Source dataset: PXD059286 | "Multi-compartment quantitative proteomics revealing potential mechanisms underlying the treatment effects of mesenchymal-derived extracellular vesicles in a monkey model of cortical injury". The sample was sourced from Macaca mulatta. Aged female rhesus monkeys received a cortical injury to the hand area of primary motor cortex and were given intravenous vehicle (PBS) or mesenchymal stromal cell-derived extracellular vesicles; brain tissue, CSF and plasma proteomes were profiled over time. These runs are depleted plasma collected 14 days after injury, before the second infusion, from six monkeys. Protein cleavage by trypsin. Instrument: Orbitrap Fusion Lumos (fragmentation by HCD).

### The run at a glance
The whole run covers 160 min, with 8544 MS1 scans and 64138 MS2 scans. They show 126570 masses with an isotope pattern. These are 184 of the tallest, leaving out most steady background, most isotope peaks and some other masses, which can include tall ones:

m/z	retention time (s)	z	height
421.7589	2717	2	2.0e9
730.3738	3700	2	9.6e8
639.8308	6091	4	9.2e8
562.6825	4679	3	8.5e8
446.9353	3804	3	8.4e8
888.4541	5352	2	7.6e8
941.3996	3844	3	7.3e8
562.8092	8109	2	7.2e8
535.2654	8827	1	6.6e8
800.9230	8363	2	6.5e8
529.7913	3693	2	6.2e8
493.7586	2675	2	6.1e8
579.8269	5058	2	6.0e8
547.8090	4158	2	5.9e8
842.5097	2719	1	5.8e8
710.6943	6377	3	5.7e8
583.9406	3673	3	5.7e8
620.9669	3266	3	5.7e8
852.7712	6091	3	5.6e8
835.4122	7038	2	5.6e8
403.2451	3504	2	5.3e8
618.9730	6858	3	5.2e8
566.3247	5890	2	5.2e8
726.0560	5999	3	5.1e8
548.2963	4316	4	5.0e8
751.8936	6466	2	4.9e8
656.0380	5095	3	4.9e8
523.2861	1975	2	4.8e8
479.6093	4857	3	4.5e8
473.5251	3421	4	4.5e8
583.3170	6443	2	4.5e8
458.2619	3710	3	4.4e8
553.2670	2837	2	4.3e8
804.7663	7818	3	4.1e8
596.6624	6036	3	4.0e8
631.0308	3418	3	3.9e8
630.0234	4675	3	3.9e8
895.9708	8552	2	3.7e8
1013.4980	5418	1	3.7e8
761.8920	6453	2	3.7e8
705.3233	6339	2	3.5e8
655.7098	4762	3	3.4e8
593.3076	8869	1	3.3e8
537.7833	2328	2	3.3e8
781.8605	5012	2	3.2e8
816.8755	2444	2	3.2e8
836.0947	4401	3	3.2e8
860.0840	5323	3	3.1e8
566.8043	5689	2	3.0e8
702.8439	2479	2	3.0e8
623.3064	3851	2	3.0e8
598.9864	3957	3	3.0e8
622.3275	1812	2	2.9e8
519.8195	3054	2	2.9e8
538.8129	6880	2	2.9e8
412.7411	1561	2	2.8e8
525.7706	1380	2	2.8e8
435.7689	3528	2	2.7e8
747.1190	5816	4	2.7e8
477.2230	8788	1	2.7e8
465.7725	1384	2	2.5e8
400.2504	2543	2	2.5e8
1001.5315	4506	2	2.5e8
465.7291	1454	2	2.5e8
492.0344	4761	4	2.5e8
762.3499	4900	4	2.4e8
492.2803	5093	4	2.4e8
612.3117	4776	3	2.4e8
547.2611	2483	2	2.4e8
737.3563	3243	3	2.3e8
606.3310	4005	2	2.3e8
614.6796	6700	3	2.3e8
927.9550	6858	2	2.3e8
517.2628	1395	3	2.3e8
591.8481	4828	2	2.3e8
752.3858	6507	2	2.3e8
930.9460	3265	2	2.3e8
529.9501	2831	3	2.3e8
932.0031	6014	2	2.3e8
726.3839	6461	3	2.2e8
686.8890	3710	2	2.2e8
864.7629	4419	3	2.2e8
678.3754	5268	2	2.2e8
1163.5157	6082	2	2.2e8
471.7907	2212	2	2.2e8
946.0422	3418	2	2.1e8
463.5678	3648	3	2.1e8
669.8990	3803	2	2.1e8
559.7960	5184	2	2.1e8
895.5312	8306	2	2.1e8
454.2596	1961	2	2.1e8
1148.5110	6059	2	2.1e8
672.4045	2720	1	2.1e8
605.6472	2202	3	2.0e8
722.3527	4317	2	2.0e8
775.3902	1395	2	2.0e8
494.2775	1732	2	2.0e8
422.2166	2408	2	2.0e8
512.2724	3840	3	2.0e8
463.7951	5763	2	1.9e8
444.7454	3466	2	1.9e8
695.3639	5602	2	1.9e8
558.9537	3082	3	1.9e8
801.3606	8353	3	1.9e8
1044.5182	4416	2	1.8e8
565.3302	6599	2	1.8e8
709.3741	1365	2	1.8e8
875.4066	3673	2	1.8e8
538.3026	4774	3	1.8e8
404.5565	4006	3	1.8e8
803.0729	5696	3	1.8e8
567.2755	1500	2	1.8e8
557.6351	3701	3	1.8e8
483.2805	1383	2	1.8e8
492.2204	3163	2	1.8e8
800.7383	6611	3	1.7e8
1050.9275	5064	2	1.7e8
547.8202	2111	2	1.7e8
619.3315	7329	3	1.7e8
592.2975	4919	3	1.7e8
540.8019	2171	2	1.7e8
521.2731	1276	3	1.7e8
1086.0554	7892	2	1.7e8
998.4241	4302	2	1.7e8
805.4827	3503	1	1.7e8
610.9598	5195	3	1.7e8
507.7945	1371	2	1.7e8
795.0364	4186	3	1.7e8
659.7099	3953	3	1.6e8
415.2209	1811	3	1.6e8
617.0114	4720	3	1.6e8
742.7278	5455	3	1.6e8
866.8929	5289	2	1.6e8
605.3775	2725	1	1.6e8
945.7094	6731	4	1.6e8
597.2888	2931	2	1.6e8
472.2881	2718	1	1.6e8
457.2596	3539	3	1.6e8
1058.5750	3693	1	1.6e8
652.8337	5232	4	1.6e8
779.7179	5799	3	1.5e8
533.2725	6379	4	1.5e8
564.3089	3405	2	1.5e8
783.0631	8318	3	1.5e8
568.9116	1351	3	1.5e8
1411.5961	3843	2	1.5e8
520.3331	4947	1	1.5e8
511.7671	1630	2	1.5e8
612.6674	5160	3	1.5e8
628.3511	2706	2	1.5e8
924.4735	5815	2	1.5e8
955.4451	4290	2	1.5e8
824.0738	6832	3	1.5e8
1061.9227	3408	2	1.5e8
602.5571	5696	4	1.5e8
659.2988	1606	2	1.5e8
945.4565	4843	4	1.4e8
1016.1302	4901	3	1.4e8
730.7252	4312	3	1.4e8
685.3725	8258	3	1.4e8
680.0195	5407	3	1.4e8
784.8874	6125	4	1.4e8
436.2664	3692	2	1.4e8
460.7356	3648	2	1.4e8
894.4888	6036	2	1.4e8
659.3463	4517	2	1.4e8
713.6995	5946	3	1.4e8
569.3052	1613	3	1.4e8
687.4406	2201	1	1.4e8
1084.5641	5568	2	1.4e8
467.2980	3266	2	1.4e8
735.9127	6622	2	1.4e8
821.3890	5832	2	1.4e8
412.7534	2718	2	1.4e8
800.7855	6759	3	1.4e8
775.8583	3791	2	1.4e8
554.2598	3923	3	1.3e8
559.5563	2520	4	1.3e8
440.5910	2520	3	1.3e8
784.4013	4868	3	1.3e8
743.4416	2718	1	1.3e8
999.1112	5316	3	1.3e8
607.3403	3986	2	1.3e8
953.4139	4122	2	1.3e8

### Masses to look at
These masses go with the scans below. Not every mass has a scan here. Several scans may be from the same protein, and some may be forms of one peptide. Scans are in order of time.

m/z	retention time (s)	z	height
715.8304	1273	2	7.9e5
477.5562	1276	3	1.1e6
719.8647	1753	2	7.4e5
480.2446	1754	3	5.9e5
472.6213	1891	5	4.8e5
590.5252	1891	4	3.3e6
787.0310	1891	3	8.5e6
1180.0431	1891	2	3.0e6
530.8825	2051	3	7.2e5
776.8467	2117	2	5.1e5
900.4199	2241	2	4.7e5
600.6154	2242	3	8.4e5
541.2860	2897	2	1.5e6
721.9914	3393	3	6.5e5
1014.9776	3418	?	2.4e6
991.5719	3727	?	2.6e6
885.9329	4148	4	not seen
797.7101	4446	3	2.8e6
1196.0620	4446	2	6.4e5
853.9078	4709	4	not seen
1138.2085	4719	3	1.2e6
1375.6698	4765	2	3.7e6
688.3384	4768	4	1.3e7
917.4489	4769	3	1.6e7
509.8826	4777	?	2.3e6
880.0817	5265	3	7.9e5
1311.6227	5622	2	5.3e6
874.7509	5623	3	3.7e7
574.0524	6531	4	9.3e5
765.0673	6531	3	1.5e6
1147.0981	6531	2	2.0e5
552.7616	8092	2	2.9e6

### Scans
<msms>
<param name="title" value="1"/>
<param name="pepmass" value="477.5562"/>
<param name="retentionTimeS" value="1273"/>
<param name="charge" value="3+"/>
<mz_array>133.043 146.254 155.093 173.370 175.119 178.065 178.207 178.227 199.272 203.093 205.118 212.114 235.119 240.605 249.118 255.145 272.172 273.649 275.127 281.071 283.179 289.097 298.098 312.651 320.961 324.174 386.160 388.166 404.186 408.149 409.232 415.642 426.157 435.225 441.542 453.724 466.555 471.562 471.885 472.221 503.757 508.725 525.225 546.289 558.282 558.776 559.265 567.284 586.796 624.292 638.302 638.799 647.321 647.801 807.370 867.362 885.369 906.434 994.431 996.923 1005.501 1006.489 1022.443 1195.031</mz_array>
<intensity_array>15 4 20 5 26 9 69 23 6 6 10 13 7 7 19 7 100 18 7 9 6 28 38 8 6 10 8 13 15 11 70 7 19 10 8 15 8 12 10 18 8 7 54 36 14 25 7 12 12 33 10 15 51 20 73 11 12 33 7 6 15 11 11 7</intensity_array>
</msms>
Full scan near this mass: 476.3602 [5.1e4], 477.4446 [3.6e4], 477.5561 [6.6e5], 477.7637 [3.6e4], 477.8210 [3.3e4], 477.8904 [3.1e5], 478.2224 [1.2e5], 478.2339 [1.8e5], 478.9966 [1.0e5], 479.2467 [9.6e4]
Marked peaks:
175.119 y1+
272.172 y2+
409.232 y3+
205.118 y3++
546.289 y4+
273.649 y4++
324.174 y5++
807.370 y6+
404.186 y6++
906.434 y7+
453.724 y7++
1005.501 y8+
567.284 y9++
298.098 b2+
426.157 b3+
525.225 b4+
624.292 b5+
312.651 b5++
885.369 b7+
1022.443 b8+
255.145 y2-NH3+
558.282 y9-H2O++
558.776 y9-NH3++
638.302 y10-H2O++
638.799 y10-NH3++
408.149 b3-H2O+
867.362 b7-H2O+
994.431 a8+
471.885 precursor-NH3+++
235.119 internal-HP
275.127 internal-HH
289.097 internal-C[Carbamidomethyl]Q
388.166 internal-C[Carbamidomethyl]QV
133.043 Imm-C(cam)
Peptide: HC[Carbamidomethyl]QVVC[Carbamidomethyl]THHPR (99%)
From: Coagulation factor XI (F11, F6PJ95)

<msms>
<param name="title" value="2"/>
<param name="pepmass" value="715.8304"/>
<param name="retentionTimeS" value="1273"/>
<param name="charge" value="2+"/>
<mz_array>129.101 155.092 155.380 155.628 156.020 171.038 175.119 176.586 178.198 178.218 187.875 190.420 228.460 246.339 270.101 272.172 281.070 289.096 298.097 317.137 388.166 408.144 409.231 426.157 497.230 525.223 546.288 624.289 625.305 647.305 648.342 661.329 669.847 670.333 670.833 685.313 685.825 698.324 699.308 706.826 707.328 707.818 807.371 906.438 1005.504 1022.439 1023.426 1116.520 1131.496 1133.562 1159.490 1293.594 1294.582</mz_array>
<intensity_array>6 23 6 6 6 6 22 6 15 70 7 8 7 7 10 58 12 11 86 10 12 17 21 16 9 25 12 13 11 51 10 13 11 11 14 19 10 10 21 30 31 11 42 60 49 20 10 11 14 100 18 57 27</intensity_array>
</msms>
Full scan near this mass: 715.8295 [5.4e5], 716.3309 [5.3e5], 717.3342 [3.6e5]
The same neutral mass as scan 1, in a different charge state and at about the same time. The peaks in common include scan 1's b8+, y1+, y2+, y3+, y4+, y6+, y7+ and y8+.
Marked peaks:
175.119 y1+
272.172 y2+
409.231 y3+
546.288 y4+
807.371 y6+
906.438 y7+
1005.504 y8+
1133.562 y9+
1293.594 y10+
647.305 y10++
298.097 b2+
426.157 b3+
525.223 b4+
624.289 b5+
1022.439 b8+
1159.490 b9+
408.144 b3-H2O+
270.101 a2+
497.230 a4+
1131.496 a9+
706.826 precursor-H2O++
289.096 internal-C[Carbamidomethyl]Q
388.166 internal-C[Carbamidomethyl]QV
707.328 precursor-H2O++ isotope
Peptide: HC[Carbamidomethyl]QVVC[Carbamidomethyl]THHPR (99%)
From: Coagulation factor XI (F11, F6PJ95)

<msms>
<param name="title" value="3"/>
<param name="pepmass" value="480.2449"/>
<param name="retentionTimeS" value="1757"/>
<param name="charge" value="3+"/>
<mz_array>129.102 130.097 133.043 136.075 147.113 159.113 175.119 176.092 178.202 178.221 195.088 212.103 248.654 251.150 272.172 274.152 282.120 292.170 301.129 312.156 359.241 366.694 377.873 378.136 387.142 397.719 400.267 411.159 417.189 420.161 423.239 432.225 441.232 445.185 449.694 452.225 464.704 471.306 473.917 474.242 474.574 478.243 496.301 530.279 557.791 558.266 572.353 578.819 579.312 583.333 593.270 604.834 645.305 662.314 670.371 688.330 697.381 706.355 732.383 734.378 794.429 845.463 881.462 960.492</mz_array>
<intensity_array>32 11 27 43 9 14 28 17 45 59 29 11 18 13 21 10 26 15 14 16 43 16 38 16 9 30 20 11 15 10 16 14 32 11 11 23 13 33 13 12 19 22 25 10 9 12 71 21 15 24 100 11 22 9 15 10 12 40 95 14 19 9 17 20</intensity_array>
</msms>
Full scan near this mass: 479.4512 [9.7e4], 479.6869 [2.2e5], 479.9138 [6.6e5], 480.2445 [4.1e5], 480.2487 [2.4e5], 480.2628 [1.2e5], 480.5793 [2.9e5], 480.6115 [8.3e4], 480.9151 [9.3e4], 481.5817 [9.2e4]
Marked peaks:
175.119 y1+
359.241 y3+
496.301 y4+
248.654 y4++
583.333 y5+
292.170 y5++
697.381 y6+
794.429 y7+
397.719 y7++
881.462 y8+
441.232 y8++
377.873 y10+++
445.185 b4+
558.266 b5+
645.305 b6+
432.225 y8-H2O++
557.791 y10-NH3++
417.189 a4+
474.242 precursor-H2O+++
474.574 precursor-NH3+++
136.075 Imm-Y
Peptide: SGYHLSPNSHALR (98%)
From: a variant or close relative of Complement factor H (CFH, H9H3P6)

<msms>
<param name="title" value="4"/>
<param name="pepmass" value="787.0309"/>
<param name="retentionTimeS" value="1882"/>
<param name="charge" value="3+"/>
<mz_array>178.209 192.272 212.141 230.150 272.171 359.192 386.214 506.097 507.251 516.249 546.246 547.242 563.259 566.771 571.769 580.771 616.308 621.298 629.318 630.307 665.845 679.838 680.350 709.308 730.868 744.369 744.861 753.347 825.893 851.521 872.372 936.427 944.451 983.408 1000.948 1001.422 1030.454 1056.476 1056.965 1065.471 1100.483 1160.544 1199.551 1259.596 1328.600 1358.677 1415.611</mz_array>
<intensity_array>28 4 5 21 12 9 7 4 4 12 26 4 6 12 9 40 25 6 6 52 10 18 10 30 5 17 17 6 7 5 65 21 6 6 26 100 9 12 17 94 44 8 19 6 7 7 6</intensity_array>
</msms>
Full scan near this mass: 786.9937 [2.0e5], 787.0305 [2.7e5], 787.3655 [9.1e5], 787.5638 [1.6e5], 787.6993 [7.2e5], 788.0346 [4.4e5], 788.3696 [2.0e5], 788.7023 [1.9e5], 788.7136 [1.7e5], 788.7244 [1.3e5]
Marked peaks:
272.171 y2+
386.214 y3+
546.246 y4+
709.308 y5+
872.372 y6+
1001.422 y7+
1100.483 y8+
1199.551 y9+
1328.600 y10+
1415.611 y11+
936.427 y14++
1000.948 y15++
1065.471 y16++
753.347 y17+++
230.150 b2+
359.192 b3+
944.451 b7+
516.249 b8++
1160.544 b9+
580.771 b9++
1259.596 b10+
630.307 b10++
1358.677 b11+
679.838 b11++
825.893 b13++
983.408 y7-H2O+
1056.476 y16-H2O++
1056.965 y16-NH3++
212.141 b2-H2O+
571.769 b9-H2O++
621.298 b10-H2O++
Peptide: TKEEYRHSEVVEYYC[Carbamidomethyl]NPR (99%)
From: a variant or close relative of Complement factor H (CFH, H9H3P6)

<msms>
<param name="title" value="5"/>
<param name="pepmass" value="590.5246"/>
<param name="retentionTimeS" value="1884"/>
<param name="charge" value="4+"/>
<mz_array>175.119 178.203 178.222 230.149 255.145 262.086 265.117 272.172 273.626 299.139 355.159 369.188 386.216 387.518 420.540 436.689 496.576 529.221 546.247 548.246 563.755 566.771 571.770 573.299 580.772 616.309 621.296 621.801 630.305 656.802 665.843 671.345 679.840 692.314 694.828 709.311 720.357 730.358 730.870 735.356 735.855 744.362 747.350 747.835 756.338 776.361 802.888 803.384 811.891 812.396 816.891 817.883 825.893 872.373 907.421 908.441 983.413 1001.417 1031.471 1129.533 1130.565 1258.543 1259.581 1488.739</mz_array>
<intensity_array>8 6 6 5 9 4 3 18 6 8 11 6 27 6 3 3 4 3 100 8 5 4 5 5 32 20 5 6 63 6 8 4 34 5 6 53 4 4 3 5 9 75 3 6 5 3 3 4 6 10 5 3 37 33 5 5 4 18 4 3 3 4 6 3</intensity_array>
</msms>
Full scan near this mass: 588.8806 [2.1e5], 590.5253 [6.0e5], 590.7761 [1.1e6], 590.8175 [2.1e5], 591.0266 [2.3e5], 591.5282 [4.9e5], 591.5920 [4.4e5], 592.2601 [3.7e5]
The same neutral mass as scan 4, in a different charge state and at about the same time. Shared peaks include that scan's b11++, b13++, y2+, y3+, y4+, y5+, y6+ and y7+.
Marked peaks:
175.119 y1+
272.172 y2+
386.216 y3+
546.247 y4+
273.626 y4++
709.311 y5+
355.159 y5++
872.373 y6+
436.689 y6++
1001.417 y7+
230.149 b2+
580.772 b9++
387.518 b9+++
630.305 b10++
420.540 b10+++
679.840 b11++
744.362 b12++
496.576 b12+++
825.893 b13++
907.421 b14++
255.145 y2-NH3+
369.188 y3-NH3+
529.221 y4-NH3+
265.117 y4-NH3++
983.413 y7-H2O+
571.770 b9-H2O++
621.296 b10-H2O++
735.356 b12-H2O++
735.855 b12-NH3++
816.891 b13-H2O++
621.801 b10-H2O++ isotope
Peptide: TKEEYRHSEVVEYYC[Carbamidomethyl]NPR (99%)
From: a variant or close relative of Complement factor H (CFH, H9H3P6)

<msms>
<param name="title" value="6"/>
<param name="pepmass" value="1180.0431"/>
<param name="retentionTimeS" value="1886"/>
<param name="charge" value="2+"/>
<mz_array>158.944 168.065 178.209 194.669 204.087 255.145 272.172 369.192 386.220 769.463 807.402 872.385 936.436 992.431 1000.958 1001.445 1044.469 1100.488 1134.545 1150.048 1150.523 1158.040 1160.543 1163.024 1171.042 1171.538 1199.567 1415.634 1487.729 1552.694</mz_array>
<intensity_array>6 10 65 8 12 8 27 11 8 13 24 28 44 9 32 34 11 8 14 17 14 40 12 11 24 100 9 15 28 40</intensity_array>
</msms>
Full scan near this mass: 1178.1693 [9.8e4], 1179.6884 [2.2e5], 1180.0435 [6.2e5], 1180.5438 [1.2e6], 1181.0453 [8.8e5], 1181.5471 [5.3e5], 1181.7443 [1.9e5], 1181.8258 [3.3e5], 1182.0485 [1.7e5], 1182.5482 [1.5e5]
The same neutral mass as scan 4, in a different charge state and at about the same time. Recurring here: scan 4's y2+, y3+, y6+, y8+, y9+, y11+, y14++ and y15++.
Marked peaks:
272.172 y2+
386.220 y3+
872.385 y6+
1100.488 y8+
1199.567 y9+
1415.634 y11+
1552.694 y12+
936.436 y14++
1000.958 y15++
807.402 b6+
1160.543 b9+
1487.729 b12+
1044.469 b16++
255.145 y2-NH3+
369.192 y3-NH3+
992.431 y15-NH3++
1171.042 precursor-H2O++
1171.538 precursor-NH3++
Peptide: TKEEYRHSEVVEYYC[Carbamidomethyl]NPR (99%)
From: a variant or close relative of Complement factor H (CFH, H9H3P6)

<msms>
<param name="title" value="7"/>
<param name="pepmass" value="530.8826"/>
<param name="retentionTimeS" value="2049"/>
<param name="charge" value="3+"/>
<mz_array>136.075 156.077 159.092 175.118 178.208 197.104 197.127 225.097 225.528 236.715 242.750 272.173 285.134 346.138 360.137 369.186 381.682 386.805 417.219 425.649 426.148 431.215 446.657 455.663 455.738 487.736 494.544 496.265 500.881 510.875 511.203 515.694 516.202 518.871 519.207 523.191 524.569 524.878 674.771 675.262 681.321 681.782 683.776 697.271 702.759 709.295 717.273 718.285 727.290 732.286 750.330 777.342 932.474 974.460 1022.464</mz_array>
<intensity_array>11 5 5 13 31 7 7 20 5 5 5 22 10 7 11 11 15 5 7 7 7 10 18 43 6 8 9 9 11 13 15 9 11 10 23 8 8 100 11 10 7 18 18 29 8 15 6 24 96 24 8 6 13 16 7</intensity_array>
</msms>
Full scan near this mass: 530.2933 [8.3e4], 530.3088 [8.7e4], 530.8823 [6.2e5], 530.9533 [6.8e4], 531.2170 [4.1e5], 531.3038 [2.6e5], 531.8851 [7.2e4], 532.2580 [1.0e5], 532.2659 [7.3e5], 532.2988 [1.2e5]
Against scan 5, this peptide measures about 768.44 Da lighter. Recurring here: that scan's y1+, y2+ and y5+. Moved by the same mass, divided by the ion's charge: that scan's b12++ to 360.137 (b6++ here), b14++ to 523.191 (b8++ here).
Marked peaks:
175.118 y1+
272.173 y2+
709.295 y5+
683.776 y10++
727.290 y11++
225.097 b2+
360.137 b6++
523.191 b8++
369.186 y3-NH3+
674.771 y10-H2O++
675.262 y10-NH3++
718.285 y11-H2O++
197.104 a2+
524.878 precursor-H2O+++
136.075 Imm-Y
Peptide: HSEVVEYYC[Carbamidomethyl]NPR, carrying a calcium ion in place of two protons (+37.947 Da) at an undetermined site (90%)
From: a variant or close relative of Complement factor H (CFH, H9H3P6)

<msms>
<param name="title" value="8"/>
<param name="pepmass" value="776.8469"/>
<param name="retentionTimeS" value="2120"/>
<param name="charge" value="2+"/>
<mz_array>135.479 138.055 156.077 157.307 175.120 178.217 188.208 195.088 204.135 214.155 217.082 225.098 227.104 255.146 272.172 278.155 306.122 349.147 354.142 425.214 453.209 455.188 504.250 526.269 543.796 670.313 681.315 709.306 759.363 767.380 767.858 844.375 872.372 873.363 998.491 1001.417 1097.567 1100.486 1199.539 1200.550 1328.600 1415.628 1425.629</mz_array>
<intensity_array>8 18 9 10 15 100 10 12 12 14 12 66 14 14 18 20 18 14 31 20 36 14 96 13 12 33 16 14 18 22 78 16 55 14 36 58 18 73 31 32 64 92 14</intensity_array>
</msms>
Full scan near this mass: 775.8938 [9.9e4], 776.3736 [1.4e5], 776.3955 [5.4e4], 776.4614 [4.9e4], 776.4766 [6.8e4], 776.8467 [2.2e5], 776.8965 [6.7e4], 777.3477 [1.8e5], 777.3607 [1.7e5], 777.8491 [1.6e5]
Compared with scan 7, the neutral mass is about 37.95 Da lighter. The peaks in common include scan 7's b2+, y1+, y2+ and y5+.
Marked peaks:
175.120 y1+
272.172 y2+
709.306 y5+
872.372 y6+
1001.417 y7+
1100.486 y8+
1199.539 y9+
1328.600 y10+
1415.628 y11+
225.098 b2+
354.142 b3+
453.209 b4+
681.315 b6+
844.375 b7+
255.146 y2-NH3+
425.214 a4+
217.082 internal-SE
1200.550 y9+ isotope
Peptide: HSEVVEYYC[Carbamidomethyl]NPR (99%)
From: a variant or close relative of Complement factor H (CFH, H9H3P6)

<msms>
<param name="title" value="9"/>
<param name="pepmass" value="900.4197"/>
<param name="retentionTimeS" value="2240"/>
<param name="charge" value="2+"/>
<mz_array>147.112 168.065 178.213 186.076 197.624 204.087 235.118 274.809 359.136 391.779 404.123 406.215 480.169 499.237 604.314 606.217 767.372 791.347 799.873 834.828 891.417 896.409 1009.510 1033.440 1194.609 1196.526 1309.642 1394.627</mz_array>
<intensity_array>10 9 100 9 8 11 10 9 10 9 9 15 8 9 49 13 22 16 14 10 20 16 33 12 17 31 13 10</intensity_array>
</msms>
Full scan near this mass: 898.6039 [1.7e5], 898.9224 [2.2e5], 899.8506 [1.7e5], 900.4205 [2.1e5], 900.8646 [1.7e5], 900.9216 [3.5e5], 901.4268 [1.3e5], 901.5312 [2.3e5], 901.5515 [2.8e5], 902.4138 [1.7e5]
Marked peaks:
147.112 y1+
406.215 y3+
604.314 y5+
767.372 y6+
896.409 y7+
1009.510 y8+
1194.609 y10+
1309.642 y11+
606.217 b5+
791.347 b7+
1196.526 b10+
1394.627 b12+
891.417 precursor-H2O++
359.136 internal-PTC[Carbamidomethyl]
404.123 internal-C[Carbamidomethyl]QD
Peptide: TTC[Carbamidomethyl]QDGKLEYPTC[Carbamidomethyl]VK (99%)
From: a variant or close relative of Complement factor H (CFH, H9H3P6)

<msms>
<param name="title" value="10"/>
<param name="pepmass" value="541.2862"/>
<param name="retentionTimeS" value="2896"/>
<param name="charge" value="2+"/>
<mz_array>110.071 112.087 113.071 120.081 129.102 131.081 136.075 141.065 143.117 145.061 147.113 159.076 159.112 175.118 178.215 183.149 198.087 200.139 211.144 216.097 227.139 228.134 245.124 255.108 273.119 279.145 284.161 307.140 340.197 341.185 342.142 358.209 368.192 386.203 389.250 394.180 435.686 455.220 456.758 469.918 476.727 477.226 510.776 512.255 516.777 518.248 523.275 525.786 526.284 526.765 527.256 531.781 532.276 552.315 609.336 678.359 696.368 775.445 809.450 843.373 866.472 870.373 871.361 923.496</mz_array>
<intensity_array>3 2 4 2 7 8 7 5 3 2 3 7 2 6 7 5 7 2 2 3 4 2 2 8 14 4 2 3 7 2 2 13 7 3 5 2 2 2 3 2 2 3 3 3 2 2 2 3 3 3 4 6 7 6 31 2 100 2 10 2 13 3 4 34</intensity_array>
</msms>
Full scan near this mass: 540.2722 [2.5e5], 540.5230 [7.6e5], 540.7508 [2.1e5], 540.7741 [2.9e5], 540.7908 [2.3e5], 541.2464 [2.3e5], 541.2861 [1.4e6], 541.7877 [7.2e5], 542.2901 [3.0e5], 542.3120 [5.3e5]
Marked peaks:
175.118 y1+
389.250 y3+
552.315 y4+
609.336 y5+
696.368 y6+
809.450 y7+
866.472 y8+
923.496 y9+
159.076 b2+
216.097 b3+
273.119 b4+
386.203 b5+
678.359 y6-H2O+
141.065 b2-H2O+
198.087 b3-H2O+
255.108 b4-H2O+
368.192 b5-H2O+
455.220 b6-H2O+
131.081 a2+
245.124 a4+
358.209 a5+
532.276 precursor-H2O++
145.061 internal-SG
228.134 internal-GGI
112.087 Imm-R-NH3
136.075 Imm-Y
Peptide: GTGGISGYTLR (99%)
From: Coagulation factor XI (F11, F6PJ95)

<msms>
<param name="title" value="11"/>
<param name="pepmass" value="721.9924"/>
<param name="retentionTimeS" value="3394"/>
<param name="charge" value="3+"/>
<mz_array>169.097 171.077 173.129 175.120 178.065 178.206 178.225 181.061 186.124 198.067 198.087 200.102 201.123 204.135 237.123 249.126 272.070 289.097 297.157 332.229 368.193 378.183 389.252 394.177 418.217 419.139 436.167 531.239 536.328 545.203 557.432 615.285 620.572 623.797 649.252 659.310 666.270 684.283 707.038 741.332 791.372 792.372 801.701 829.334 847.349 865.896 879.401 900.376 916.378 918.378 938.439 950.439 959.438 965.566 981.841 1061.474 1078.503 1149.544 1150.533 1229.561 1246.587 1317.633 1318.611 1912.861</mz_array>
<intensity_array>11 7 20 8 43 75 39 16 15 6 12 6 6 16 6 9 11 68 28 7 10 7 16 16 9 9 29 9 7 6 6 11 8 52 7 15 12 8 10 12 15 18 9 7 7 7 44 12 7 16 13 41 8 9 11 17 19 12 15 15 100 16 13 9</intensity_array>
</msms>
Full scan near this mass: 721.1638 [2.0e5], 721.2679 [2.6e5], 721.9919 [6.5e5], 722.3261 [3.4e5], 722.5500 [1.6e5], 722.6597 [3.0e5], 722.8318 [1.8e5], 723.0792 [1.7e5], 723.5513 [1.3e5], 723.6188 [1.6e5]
Marked peaks:
204.135 y2+
332.229 y3+
389.252 y4+
792.372 y7+
879.401 y8+
950.439 y9+
1078.503 y10+
1149.544 y11+
1246.587 y12+
623.797 y12++
1317.633 y13+
659.310 y13++
791.372 y15++
938.439 y17++
289.097 b2+
436.167 b3+
684.283 b5+
847.349 b6+
918.378 b7+
186.124 y2-H2O+
1061.474 y10-NH3+
531.239 y10-NH3++
1229.561 y12-NH3+
615.285 y12-NH3++
272.070 b2-NH3+
419.139 b3-NH3+
666.270 b5-H2O+
829.334 b6-H2O+
900.376 b7-H2O+
169.097 internal-AP
200.102 internal-AQ
249.126 internal-FT
297.157 internal-PAQ
368.193 internal-APAQ
Peptide: C[Carbamidomethyl]QFFTYAPAQASC[Carbamidomethyl]NEGKGK (99%)
From: Coagulation factor XI (F11, F6PJ95)

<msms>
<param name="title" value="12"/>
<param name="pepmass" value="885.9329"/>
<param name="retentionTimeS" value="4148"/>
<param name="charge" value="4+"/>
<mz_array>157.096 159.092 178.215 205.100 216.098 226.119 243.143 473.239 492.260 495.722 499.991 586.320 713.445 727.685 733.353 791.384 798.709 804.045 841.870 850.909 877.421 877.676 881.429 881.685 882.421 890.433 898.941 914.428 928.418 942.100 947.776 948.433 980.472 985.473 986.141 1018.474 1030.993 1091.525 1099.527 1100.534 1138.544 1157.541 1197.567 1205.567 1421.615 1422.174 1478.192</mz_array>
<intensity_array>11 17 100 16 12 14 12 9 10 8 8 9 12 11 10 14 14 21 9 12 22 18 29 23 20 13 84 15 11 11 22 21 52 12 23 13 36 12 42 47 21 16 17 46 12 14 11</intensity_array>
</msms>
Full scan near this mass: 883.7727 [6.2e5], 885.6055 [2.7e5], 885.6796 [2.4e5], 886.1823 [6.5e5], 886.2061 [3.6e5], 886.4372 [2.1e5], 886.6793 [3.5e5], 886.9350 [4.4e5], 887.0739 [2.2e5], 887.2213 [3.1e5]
Marked peaks:
492.260 y4+
898.941 y15++
980.472 y16++
1030.993 y17++
733.353 y18+++
1205.567 y20++
804.045 y20+++
947.776 y24+++
243.143 b2+
473.239 b4+
586.320 b5+
985.473 b17++
890.433 y15-NH3++
226.119 b2-NH3+
881.429 precursor-NH3++++
216.098 internal-NT
159.092 Imm-W
881.685 precursor-NH3++++ isotope
Peptide: KNTEILTGSWPDHTYPEGTEAIYKC[Carbamidomethyl]RPGYR as its M+1 isotope (90%)
From: Complement factor H (CFH, H9H3P6)

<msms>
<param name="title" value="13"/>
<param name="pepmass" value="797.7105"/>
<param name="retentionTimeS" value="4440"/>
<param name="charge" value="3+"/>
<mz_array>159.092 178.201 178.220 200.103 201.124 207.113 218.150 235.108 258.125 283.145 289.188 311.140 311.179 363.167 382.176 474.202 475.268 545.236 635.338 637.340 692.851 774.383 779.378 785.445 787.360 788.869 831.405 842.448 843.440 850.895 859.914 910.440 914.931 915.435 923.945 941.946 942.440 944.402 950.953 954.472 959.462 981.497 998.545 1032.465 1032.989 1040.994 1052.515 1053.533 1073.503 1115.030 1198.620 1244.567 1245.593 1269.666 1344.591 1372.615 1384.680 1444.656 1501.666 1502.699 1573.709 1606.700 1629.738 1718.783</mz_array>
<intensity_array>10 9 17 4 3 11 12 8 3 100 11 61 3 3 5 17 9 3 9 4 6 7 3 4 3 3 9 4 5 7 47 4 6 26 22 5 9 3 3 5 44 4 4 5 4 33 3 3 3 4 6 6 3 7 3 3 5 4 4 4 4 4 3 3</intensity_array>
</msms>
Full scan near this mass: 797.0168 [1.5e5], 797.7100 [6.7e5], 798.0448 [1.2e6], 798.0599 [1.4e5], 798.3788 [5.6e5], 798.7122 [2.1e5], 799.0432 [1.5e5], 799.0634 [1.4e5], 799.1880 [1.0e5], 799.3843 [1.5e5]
Marked peaks:
218.150 y2+
289.188 y3+
475.268 y4+
842.448 y9+
998.545 y10+
1198.620 y12+
1269.666 y13+
635.338 y13++
1384.680 y14+
692.851 y14++
774.383 y15++
831.405 y16++
859.914 y17++
923.945 y18++
959.462 y19++
1040.994 y20++
311.140 b2+
474.202 b3+
545.236 b4+
1606.700 b14+
201.124 y2-NH3+
850.895 y17-H2O++
914.931 y18-H2O++
915.435 y18-NH3++
950.953 y19-NH3++
1032.465 y20-NH3++
283.145 a2+
200.103 internal-AQ
207.113 internal-YA-CO
235.108 internal-YA
258.125 internal-WA
363.167 internal-YAQ
382.176 internal-FYA
159.092 Imm-W
Peptide: YFYAQGNYDAAERGPGGVWAAK (99%)
From: Serum amyloid A protein (SAA4, F6V9Q5)

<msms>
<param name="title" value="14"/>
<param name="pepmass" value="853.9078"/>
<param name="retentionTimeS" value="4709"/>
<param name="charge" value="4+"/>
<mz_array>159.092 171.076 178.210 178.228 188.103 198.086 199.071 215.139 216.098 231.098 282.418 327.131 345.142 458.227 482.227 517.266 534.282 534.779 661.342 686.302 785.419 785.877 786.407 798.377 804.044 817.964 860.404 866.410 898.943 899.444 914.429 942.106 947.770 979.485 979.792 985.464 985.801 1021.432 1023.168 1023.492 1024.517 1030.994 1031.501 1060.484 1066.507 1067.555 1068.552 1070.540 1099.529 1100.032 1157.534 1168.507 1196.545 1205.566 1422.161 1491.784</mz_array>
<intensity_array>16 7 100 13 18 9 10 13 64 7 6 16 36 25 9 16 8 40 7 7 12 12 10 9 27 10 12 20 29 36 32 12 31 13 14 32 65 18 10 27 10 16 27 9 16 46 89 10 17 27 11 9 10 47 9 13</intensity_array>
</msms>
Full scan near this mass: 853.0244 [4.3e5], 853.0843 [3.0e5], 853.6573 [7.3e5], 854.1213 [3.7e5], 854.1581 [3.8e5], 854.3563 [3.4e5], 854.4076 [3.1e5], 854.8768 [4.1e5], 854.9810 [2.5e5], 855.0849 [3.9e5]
Marked peaks:
898.943 y15++
1030.994 y17++
1205.566 y20++
804.044 y20+++
947.770 y24+++
985.464 y25+++
1023.168 y26+++
216.098 b2+
345.142 b3+
458.227 b4+
1099.529 b10+
198.086 b2-H2O+
199.071 b2-NH3+
327.131 b3-H2O+
1196.545 b11-H2O+
188.103 a2+
159.092 Imm-W
899.444 y15++ isotope
985.801 y25+++ isotope
1031.501 y17++ isotope
Peptide: NTEILTGSWPDHTYPEGTEAIYKC[Carbamidomethyl]RPGYR as its M+1 isotope (90%)
From: Complement factor H (CFH, H9H3P6)

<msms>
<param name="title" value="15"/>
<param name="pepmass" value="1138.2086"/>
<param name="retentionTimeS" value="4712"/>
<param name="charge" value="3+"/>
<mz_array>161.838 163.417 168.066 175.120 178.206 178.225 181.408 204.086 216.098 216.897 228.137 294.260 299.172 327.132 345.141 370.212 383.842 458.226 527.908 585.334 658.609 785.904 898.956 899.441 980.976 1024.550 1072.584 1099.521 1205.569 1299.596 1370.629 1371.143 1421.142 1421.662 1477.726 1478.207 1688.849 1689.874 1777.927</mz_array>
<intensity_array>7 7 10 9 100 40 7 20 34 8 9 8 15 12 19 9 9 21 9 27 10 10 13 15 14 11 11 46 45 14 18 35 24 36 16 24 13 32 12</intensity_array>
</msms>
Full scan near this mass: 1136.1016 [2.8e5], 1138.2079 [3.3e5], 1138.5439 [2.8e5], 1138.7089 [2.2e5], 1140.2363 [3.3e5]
Marked peaks:
175.120 y1+
785.904 y13++
898.956 y15++
1205.569 y20++
1370.629 y23++
1421.142 y24++
1477.726 y25++
216.098 b2+
345.141 b3+
458.226 b4+
1099.521 b10+
327.132 b3-H2O+
Peptide: NTEILTGSWPDHTYPEGTEAIYKC[Carbamidomethyl]RPGYR as its M+1 isotope (90%)
From: Complement factor H (CFH, H9H3P6)

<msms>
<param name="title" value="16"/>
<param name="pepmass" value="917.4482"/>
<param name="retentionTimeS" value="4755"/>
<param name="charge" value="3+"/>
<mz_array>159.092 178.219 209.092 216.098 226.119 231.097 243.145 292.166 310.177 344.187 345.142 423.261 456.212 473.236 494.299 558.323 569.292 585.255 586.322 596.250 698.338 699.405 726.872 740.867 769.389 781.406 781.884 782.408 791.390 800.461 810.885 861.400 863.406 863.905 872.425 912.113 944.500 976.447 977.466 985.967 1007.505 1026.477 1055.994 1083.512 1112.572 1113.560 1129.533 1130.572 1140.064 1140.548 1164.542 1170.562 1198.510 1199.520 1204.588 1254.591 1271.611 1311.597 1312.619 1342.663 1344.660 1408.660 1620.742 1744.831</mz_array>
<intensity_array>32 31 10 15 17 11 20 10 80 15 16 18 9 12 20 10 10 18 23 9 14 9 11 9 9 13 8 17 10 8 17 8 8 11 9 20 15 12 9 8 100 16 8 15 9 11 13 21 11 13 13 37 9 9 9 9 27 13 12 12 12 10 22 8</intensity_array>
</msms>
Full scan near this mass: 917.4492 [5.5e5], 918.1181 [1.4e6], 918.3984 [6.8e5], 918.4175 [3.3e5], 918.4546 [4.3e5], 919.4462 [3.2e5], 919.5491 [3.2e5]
Marked peaks:
310.177 y2+
423.261 y3+
494.299 y4+
781.406 y7+
1007.505 y9+
1170.562 y10+
1271.611 y11+
1408.660 y12+
1620.742 y14+
810.885 y14++
1026.477 y18++
1254.591 y22++
1311.597 y23++
243.145 b2+
344.187 b3+
473.236 b4+
586.322 b5+
699.405 b6+
800.461 b7+
944.500 b9+
1130.572 b10+
1342.663 b12+
872.425 b15++
1164.542 b21++
292.166 y2-H2O+
226.119 b2-NH3+
456.212 b4-NH3+
569.292 b5-NH3+
1112.572 b10-H2O+
1113.560 b10-NH3+
781.884 b14-H2O++
863.406 b15-H2O++
863.905 b15-NH3++
976.447 b17-H2O++
1055.994 b19-NH3++
558.323 a5+
216.098 internal-NT
231.097 internal-TE
345.142 internal-NTE
585.255 internal-PEGTEA
159.092 Imm-W
Peptide: KNTEILTGSWPDHTYPEGTEAIYK (99%)
From: Complement factor H (CFH, H9H3P6)

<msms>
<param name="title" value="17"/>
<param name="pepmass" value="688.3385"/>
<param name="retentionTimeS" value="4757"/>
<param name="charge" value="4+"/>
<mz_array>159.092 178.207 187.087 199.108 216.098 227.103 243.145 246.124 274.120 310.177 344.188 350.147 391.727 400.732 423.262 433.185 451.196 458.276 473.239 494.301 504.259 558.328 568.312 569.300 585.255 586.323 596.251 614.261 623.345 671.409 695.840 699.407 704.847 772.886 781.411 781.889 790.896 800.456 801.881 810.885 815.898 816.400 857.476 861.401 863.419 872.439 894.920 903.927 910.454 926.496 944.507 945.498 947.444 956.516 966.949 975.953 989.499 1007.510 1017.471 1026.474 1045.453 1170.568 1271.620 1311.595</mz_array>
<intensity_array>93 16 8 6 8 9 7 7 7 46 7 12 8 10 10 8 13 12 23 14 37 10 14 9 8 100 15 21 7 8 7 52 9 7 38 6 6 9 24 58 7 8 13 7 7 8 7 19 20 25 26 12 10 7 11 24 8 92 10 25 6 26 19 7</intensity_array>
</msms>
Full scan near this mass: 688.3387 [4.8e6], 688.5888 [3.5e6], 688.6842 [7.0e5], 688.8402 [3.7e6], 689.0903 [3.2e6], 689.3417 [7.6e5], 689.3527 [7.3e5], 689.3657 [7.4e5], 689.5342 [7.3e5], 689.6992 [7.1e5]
The same neutral mass as scan 16, at another charge and at about the same time. Shared peaks include scan 16's y3+, y4+, y7+, y9+, y10+, y11+, y14++ and y18++.
Marked peaks:
310.177 y2+
423.262 y3+
494.301 y4+
623.345 y5+
781.411 y7+
910.454 y8+
1007.510 y9+
504.259 y9++
1170.568 y10+
1271.620 y11+
704.847 y12++
810.885 y14++
903.927 y15++
947.444 y16++
975.953 y17++
1026.474 y18++
243.145 b2+
473.239 b4+
586.323 b5+
699.407 b6+
800.456 b7+
400.732 b7++
857.476 b8+
944.507 b9+
790.896 b14++
989.499 y9-H2O+
695.840 y12-H2O++
801.881 y14-H2O++
894.920 y15-H2O++
966.949 y17-H2O++
1017.471 y18-H2O++
568.312 b5-H2O+
569.300 b5-NH3+
391.727 b7-H2O++
926.496 b9-H2O+
781.889 b14-H2O++
863.419 b15-H2O++
558.328 a5+
671.409 a6+
199.108 internal-PE-CO
216.098 internal-NT
227.103 internal-PE
246.124 internal-SW-CO
274.120 internal-SW
350.147 internal-PDH
451.196 internal-PDHT
585.255 internal-PEGTEA
614.261 internal-PDHTY
159.092 Imm-W
Peptide: KNTEILTGSWPDHTYPEGTEAIYK (99%)
From: Complement factor H (CFH, H9H3P6)

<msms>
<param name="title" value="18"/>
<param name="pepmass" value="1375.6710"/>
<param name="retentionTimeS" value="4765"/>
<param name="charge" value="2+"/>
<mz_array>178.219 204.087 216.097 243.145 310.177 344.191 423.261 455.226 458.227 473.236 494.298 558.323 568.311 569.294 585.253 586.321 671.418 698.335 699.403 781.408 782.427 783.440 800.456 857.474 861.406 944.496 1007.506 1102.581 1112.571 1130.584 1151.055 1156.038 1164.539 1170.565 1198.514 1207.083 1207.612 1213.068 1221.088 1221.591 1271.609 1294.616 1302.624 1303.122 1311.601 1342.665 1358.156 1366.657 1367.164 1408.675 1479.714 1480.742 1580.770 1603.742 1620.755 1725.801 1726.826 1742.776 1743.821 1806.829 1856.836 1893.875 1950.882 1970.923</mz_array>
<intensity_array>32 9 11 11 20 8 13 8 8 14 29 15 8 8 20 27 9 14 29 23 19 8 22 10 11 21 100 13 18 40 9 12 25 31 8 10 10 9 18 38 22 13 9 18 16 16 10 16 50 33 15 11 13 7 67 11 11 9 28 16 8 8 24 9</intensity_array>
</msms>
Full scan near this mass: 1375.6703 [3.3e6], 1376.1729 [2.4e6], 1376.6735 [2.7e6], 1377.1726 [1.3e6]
The same neutral mass as scan 17, in a different charge state and at about the same time. The peaks in common include that scan's b9+, y2+, y3+, y4+, y7+, y9+, y10+ and y11+.
Marked peaks:
310.177 y2+
423.261 y3+
494.298 y4+
781.408 y7+
1007.506 y9+
1170.565 y10+
1271.609 y11+
1408.675 y12+
1620.755 y14+
1806.829 y15+
1893.875 y16+
1950.882 y17+
243.145 b2+
344.191 b3+
473.236 b4+
586.321 b5+
699.403 b6+
800.456 b7+
857.474 b8+
944.496 b9+
1130.584 b10+
1342.665 b12+
1479.714 b13+
1580.770 b14+
1743.821 b15+
1164.539 b21++
1221.088 b22++
1302.624 b23++
1603.742 y14-NH3+
1303.122 y23-NH3++
455.226 b4-H2O+
568.311 b5-H2O+
569.294 b5-NH3+
1112.571 b10-H2O+
1726.826 b15-NH3+
1156.038 b21-NH3++
558.323 a5+
1366.657 precursor-H2O++
1367.164 precursor-NH3++
216.097 internal-NT
458.227 internal-NTEI
585.253 internal-PEGTEA
1221.591 b22++ isotope
Peptide: KNTEILTGSWPDHTYPEGTEAIYK (99%)
From: Complement factor H (CFH, H9H3P6)

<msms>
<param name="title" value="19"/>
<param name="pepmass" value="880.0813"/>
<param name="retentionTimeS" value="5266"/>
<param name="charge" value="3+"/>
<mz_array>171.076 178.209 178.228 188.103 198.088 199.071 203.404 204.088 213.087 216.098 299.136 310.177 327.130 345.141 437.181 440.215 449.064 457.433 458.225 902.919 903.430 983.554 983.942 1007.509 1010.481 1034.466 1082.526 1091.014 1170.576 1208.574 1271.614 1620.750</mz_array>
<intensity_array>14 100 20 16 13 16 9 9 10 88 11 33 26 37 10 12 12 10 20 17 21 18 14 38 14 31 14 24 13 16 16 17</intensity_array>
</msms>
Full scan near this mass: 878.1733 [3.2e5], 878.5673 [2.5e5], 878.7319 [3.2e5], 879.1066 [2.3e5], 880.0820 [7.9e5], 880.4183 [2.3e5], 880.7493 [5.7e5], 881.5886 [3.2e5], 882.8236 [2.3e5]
Marked peaks:
310.177 y2+
1007.509 y9+
1170.576 y10+
1271.614 y11+
1620.750 y14+
983.942 y17++
1034.466 y18++
1091.014 y19++
216.098 b2+
345.141 b3+
458.225 b4+
902.919 y15-H2O++
198.088 b2-H2O+
199.071 b2-NH3+
327.130 b3-H2O+
440.215 b4-H2O+
188.103 a2+
213.087 internal-PD
Peptide: NTEILTGSW[Oxidation]PDHTYPEGTEAIYK (35%)
From: Complement factor H (CFH, H9H3P6), if the peptide is right

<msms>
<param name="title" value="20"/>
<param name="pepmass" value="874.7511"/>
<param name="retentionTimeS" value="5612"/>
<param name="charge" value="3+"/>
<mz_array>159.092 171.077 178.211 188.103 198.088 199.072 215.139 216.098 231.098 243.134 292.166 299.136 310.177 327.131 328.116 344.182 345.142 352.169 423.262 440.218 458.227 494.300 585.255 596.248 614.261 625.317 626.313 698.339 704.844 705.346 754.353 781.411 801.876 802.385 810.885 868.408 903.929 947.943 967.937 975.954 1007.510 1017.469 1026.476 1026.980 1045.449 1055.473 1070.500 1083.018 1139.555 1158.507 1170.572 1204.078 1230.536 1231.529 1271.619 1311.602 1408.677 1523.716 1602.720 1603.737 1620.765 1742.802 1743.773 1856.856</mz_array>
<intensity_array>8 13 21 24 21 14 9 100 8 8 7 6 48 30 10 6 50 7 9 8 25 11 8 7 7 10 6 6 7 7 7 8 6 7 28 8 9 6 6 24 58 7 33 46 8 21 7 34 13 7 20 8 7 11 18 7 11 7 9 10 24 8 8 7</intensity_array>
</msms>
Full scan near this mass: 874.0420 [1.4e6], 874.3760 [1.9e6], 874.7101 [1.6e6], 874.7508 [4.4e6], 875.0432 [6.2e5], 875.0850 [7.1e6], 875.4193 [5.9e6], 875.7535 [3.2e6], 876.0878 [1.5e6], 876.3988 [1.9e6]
Relative to scan 16, the neutral mass is about 128.09 Da lighter. Shared peaks include that scan's y7+, y9+, y10+, y11+, y12+, y14+, y14++ and y18++. Shifted by that mass: that scan's b3+ to 216.098 (b2+ here), b4+ to 345.142 (b3+ here), b5+ to 458.227 (b4+ here).
Marked peaks:
310.177 y2+
423.262 y3+
494.300 y4+
781.411 y7+
1007.510 y9+
1170.572 y10+
1271.619 y11+
1408.677 y12+
704.844 y12++
1523.716 y13+
1620.765 y14+
810.885 y14++
903.929 y15++
975.954 y17++
1026.476 y18++
1083.018 y19++
1139.555 y20++
1204.078 y21++
216.098 b2+
345.142 b3+
458.227 b4+
292.166 y2-H2O+
1603.737 y14-NH3+
801.876 y14-H2O++
1017.469 y18-H2O++
198.088 b2-H2O+
199.072 b2-NH3+
327.131 b3-H2O+
328.116 b3-NH3+
440.218 b4-H2O+
188.103 a2+
215.139 internal-LT
231.098 internal-TE
243.134 internal-EI
344.182 internal-TEI
585.255 internal-PEGTEA
614.261 internal-PDHTY
159.092 Imm-W
705.346 y12++ isotope
802.385 y14-H2O++ isotope
1026.980 y18++ isotope
Peptide: NTEILTGSWPDHTYPEGTEAIYK (99%)
From: Complement factor H (CFH, H9H3P6)
Probable second peptide in the scan: FGFC[Carbamidomethyl]PMAAHEEIC[Carbamidomethyl]TTNEGVMYR/3 at m/z 874.04, with b3+ 352.169, y5+ 625.317, y7+ 868.408, y9+ 1070.500, y10+ 1230.536

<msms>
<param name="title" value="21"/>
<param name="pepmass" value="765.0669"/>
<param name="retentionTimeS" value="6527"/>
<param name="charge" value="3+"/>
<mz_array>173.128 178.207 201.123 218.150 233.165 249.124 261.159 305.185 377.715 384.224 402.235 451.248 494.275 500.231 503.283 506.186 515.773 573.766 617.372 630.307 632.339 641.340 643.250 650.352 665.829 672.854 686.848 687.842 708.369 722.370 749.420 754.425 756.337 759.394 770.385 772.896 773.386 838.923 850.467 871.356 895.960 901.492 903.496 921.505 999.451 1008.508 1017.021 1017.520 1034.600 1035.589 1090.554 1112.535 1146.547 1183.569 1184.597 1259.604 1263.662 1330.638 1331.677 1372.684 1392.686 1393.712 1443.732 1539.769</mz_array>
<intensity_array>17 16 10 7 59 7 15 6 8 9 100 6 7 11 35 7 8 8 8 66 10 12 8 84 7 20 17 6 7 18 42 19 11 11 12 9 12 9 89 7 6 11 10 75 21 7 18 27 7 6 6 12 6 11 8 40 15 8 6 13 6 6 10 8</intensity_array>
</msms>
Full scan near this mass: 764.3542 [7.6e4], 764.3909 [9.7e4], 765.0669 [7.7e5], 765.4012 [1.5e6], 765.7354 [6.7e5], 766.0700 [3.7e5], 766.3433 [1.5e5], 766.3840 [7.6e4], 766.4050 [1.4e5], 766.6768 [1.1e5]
Marked peaks:
218.150 y2+
305.185 y3+
402.235 y4+
503.283 y5+
650.352 y6+
749.420 y7+
850.467 y8+
921.505 y9+
1034.600 y10+
1263.662 y13+
632.339 y13++
1392.686 y14+
1539.769 y15+
770.385 y15++
838.923 y16++
1017.021 y19++
1090.554 y20++
261.159 b2+
617.372 b5+
754.425 b6+
377.715 b6++
901.492 b7+
451.248 b7++
515.773 b8++
1259.604 b11+
630.307 b11++
1372.684 b12+
686.848 b12++
1443.732 b13+
722.370 b13++
772.896 b14++
895.960 b16++
201.123 y2-NH3+
384.224 y4-H2O+
903.496 y9-H2O+
687.842 y14-H2O++
1008.508 y19-NH3++
233.165 a2+
759.394 precursor-NH3+++
249.124 internal-FT
494.275 internal-KDIH
1017.520 y19++ isotope
Peptide: LFKDIHFEGGDIATVFTPSAK (99%)
From: Coagulation factor XI (F11, F6PJ95)

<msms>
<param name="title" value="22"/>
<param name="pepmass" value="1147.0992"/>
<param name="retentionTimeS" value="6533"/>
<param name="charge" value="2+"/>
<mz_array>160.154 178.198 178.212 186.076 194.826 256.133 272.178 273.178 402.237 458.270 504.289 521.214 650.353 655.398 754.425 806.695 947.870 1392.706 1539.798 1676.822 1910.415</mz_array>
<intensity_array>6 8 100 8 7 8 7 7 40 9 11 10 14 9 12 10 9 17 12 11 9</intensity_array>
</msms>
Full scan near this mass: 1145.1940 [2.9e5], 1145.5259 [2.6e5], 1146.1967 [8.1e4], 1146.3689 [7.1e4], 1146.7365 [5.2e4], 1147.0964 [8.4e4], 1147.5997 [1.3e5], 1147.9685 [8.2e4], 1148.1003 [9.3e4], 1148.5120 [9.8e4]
The same neutral mass as scan 21, in a different charge state and at about the same time. Recurring here: that scan's b6+, y4+, y6+, y14+ and y15+.
Marked peaks:
402.237 y4+
650.353 y6+
1392.706 y14+
1539.798 y15+
1676.822 y16+
504.289 b4+
754.425 b6+
256.133 internal-PSA
Peptide: LFKDIHFEGGDIATVFTPSAK (90%)
From: Coagulation factor XI (F11, F6PJ95)

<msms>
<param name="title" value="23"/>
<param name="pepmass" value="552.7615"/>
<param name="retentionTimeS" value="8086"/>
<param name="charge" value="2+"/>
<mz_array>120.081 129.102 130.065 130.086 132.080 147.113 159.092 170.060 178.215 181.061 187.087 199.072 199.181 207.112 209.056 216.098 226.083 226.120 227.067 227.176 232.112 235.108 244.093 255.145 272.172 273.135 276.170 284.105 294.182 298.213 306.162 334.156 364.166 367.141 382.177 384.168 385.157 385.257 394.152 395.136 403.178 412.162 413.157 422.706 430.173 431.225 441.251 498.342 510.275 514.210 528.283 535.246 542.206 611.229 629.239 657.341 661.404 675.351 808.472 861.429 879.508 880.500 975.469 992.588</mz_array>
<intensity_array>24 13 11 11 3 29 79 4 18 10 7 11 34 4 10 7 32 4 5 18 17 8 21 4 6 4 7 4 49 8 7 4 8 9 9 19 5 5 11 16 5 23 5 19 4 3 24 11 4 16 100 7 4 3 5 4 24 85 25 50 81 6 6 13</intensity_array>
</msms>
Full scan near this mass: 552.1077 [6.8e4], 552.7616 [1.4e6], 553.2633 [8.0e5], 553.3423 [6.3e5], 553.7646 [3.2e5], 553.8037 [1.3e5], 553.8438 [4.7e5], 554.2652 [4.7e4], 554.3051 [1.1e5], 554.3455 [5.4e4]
Marked peaks:
147.113 y1+
294.182 y2+
441.251 y3+
528.283 y4+
675.351 y5+
861.429 y6+
975.469 y7+
244.093 b2+
430.173 b3+
129.102 y1-H2O+
130.086 y1-NH3+
276.170 y2-H2O+
510.275 y4-H2O+
657.341 y5-H2O+
422.706 y6-NH3++
226.083 b2-H2O+
227.067 b2-NH3+
412.162 b3-H2O+
216.098 a2+
207.112 internal-FS-CO
235.108 internal-FS
306.162 internal-WF-CO
334.156 internal-WF
364.166 internal-FSF-H2O
382.177 internal-FSF
120.081 Imm-F
159.092 Imm-W
Peptide: ENWFSFFK (99%)
From: Serum amyloid A protein (SAA4, F6V9Q5)

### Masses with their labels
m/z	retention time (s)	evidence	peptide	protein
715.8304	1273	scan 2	HC[Carbamidomethyl]QVVC[Carbamidomethyl]THHPR	F11
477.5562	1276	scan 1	HC[Carbamidomethyl]QVVC[Carbamidomethyl]THHPR	F11
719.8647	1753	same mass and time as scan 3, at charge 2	SGYHLSPNSHALR	a variant or close relative of CFH
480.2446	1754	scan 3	SGYHLSPNSHALR	a variant or close relative of CFH
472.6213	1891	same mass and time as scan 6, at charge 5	TKEEYRHSEVVEYYC[Carbamidomethyl]NPR	a variant or close relative of CFH
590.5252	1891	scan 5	TKEEYRHSEVVEYYC[Carbamidomethyl]NPR	a variant or close relative of CFH
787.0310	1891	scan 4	TKEEYRHSEVVEYYC[Carbamidomethyl]NPR	a variant or close relative of CFH
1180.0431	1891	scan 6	TKEEYRHSEVVEYYC[Carbamidomethyl]NPR	a variant or close relative of CFH
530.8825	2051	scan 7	HSEVVEYYC[Carbamidomethyl]NPR and a calcium ion in place of two protons (+37.947 Da), position not fixed by the fragments	a variant or close relative of CFH
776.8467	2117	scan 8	HSEVVEYYC[Carbamidomethyl]NPR	a variant or close relative of CFH
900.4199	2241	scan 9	TTC[Carbamidomethyl]QDGKLEYPTC[Carbamidomethyl]VK	a variant or close relative of CFH
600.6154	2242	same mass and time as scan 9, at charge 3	TTC[Carbamidomethyl]QDGKLEYPTC[Carbamidomethyl]VK	a variant or close relative of CFH
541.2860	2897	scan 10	GTGGISGYTLR	F11
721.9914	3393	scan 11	C[Carbamidomethyl]QFFTYAPAQASC[Carbamidomethyl]NEGKGK	F11
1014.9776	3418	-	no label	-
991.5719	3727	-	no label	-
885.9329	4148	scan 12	KNTEILTGSWPDHTYPEGTEAIYKC[Carbamidomethyl]RPGYR as its M+1 isotope	CFH
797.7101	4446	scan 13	YFYAQGNYDAAERGPGGVWAAK	SAA4
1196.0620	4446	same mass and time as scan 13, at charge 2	YFYAQGNYDAAERGPGGVWAAK	SAA4
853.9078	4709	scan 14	NTEILTGSWPDHTYPEGTEAIYKC[Carbamidomethyl]RPGYR as its M+1 isotope	CFH
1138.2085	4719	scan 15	NTEILTGSWPDHTYPEGTEAIYKC[Carbamidomethyl]RPGYR as its M+1 isotope	CFH
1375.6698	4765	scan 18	KNTEILTGSWPDHTYPEGTEAIYK	CFH
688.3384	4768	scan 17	KNTEILTGSWPDHTYPEGTEAIYK	CFH
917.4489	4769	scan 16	KNTEILTGSWPDHTYPEGTEAIYK	CFH
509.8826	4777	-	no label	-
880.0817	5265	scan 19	NTEILTGSW[Oxidation]PDHTYPEGTEAIYK (only a guess)	CFH, if the peptide is right
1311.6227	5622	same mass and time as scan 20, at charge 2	NTEILTGSWPDHTYPEGTEAIYK	CFH
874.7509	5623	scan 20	NTEILTGSWPDHTYPEGTEAIYK	CFH
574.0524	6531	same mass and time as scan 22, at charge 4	LFKDIHFEGGDIATVFTPSAK	F11
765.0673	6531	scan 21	LFKDIHFEGGDIATVFTPSAK	F11
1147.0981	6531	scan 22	LFKDIHFEGGDIATVFTPSAK	F11
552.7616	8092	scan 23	ENWFSFFK	SAA4

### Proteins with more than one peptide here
- Scans 1, 2, 10, 11, 21 and 22: 4 peptides of Coagulation factor XI (F11, F6PJ95). These scans cover residues 24-55, 327-345 and 362-372 of its 625 residues.
- Scans 3, 4, 5, 6, 7, 8, 9, 12, 14, 15, 16, 17, 18 and 20: 8 peptides of Complement factor H (CFH, H9H3P6) or of its close relatives. Scan 19 may belong here too.
- Scans 13 and 23: 2 peptides of Serum amyloid A protein (SAA4, F6V9Q5). These scans cover residues 19-26 and 53-74 of its 130 residues.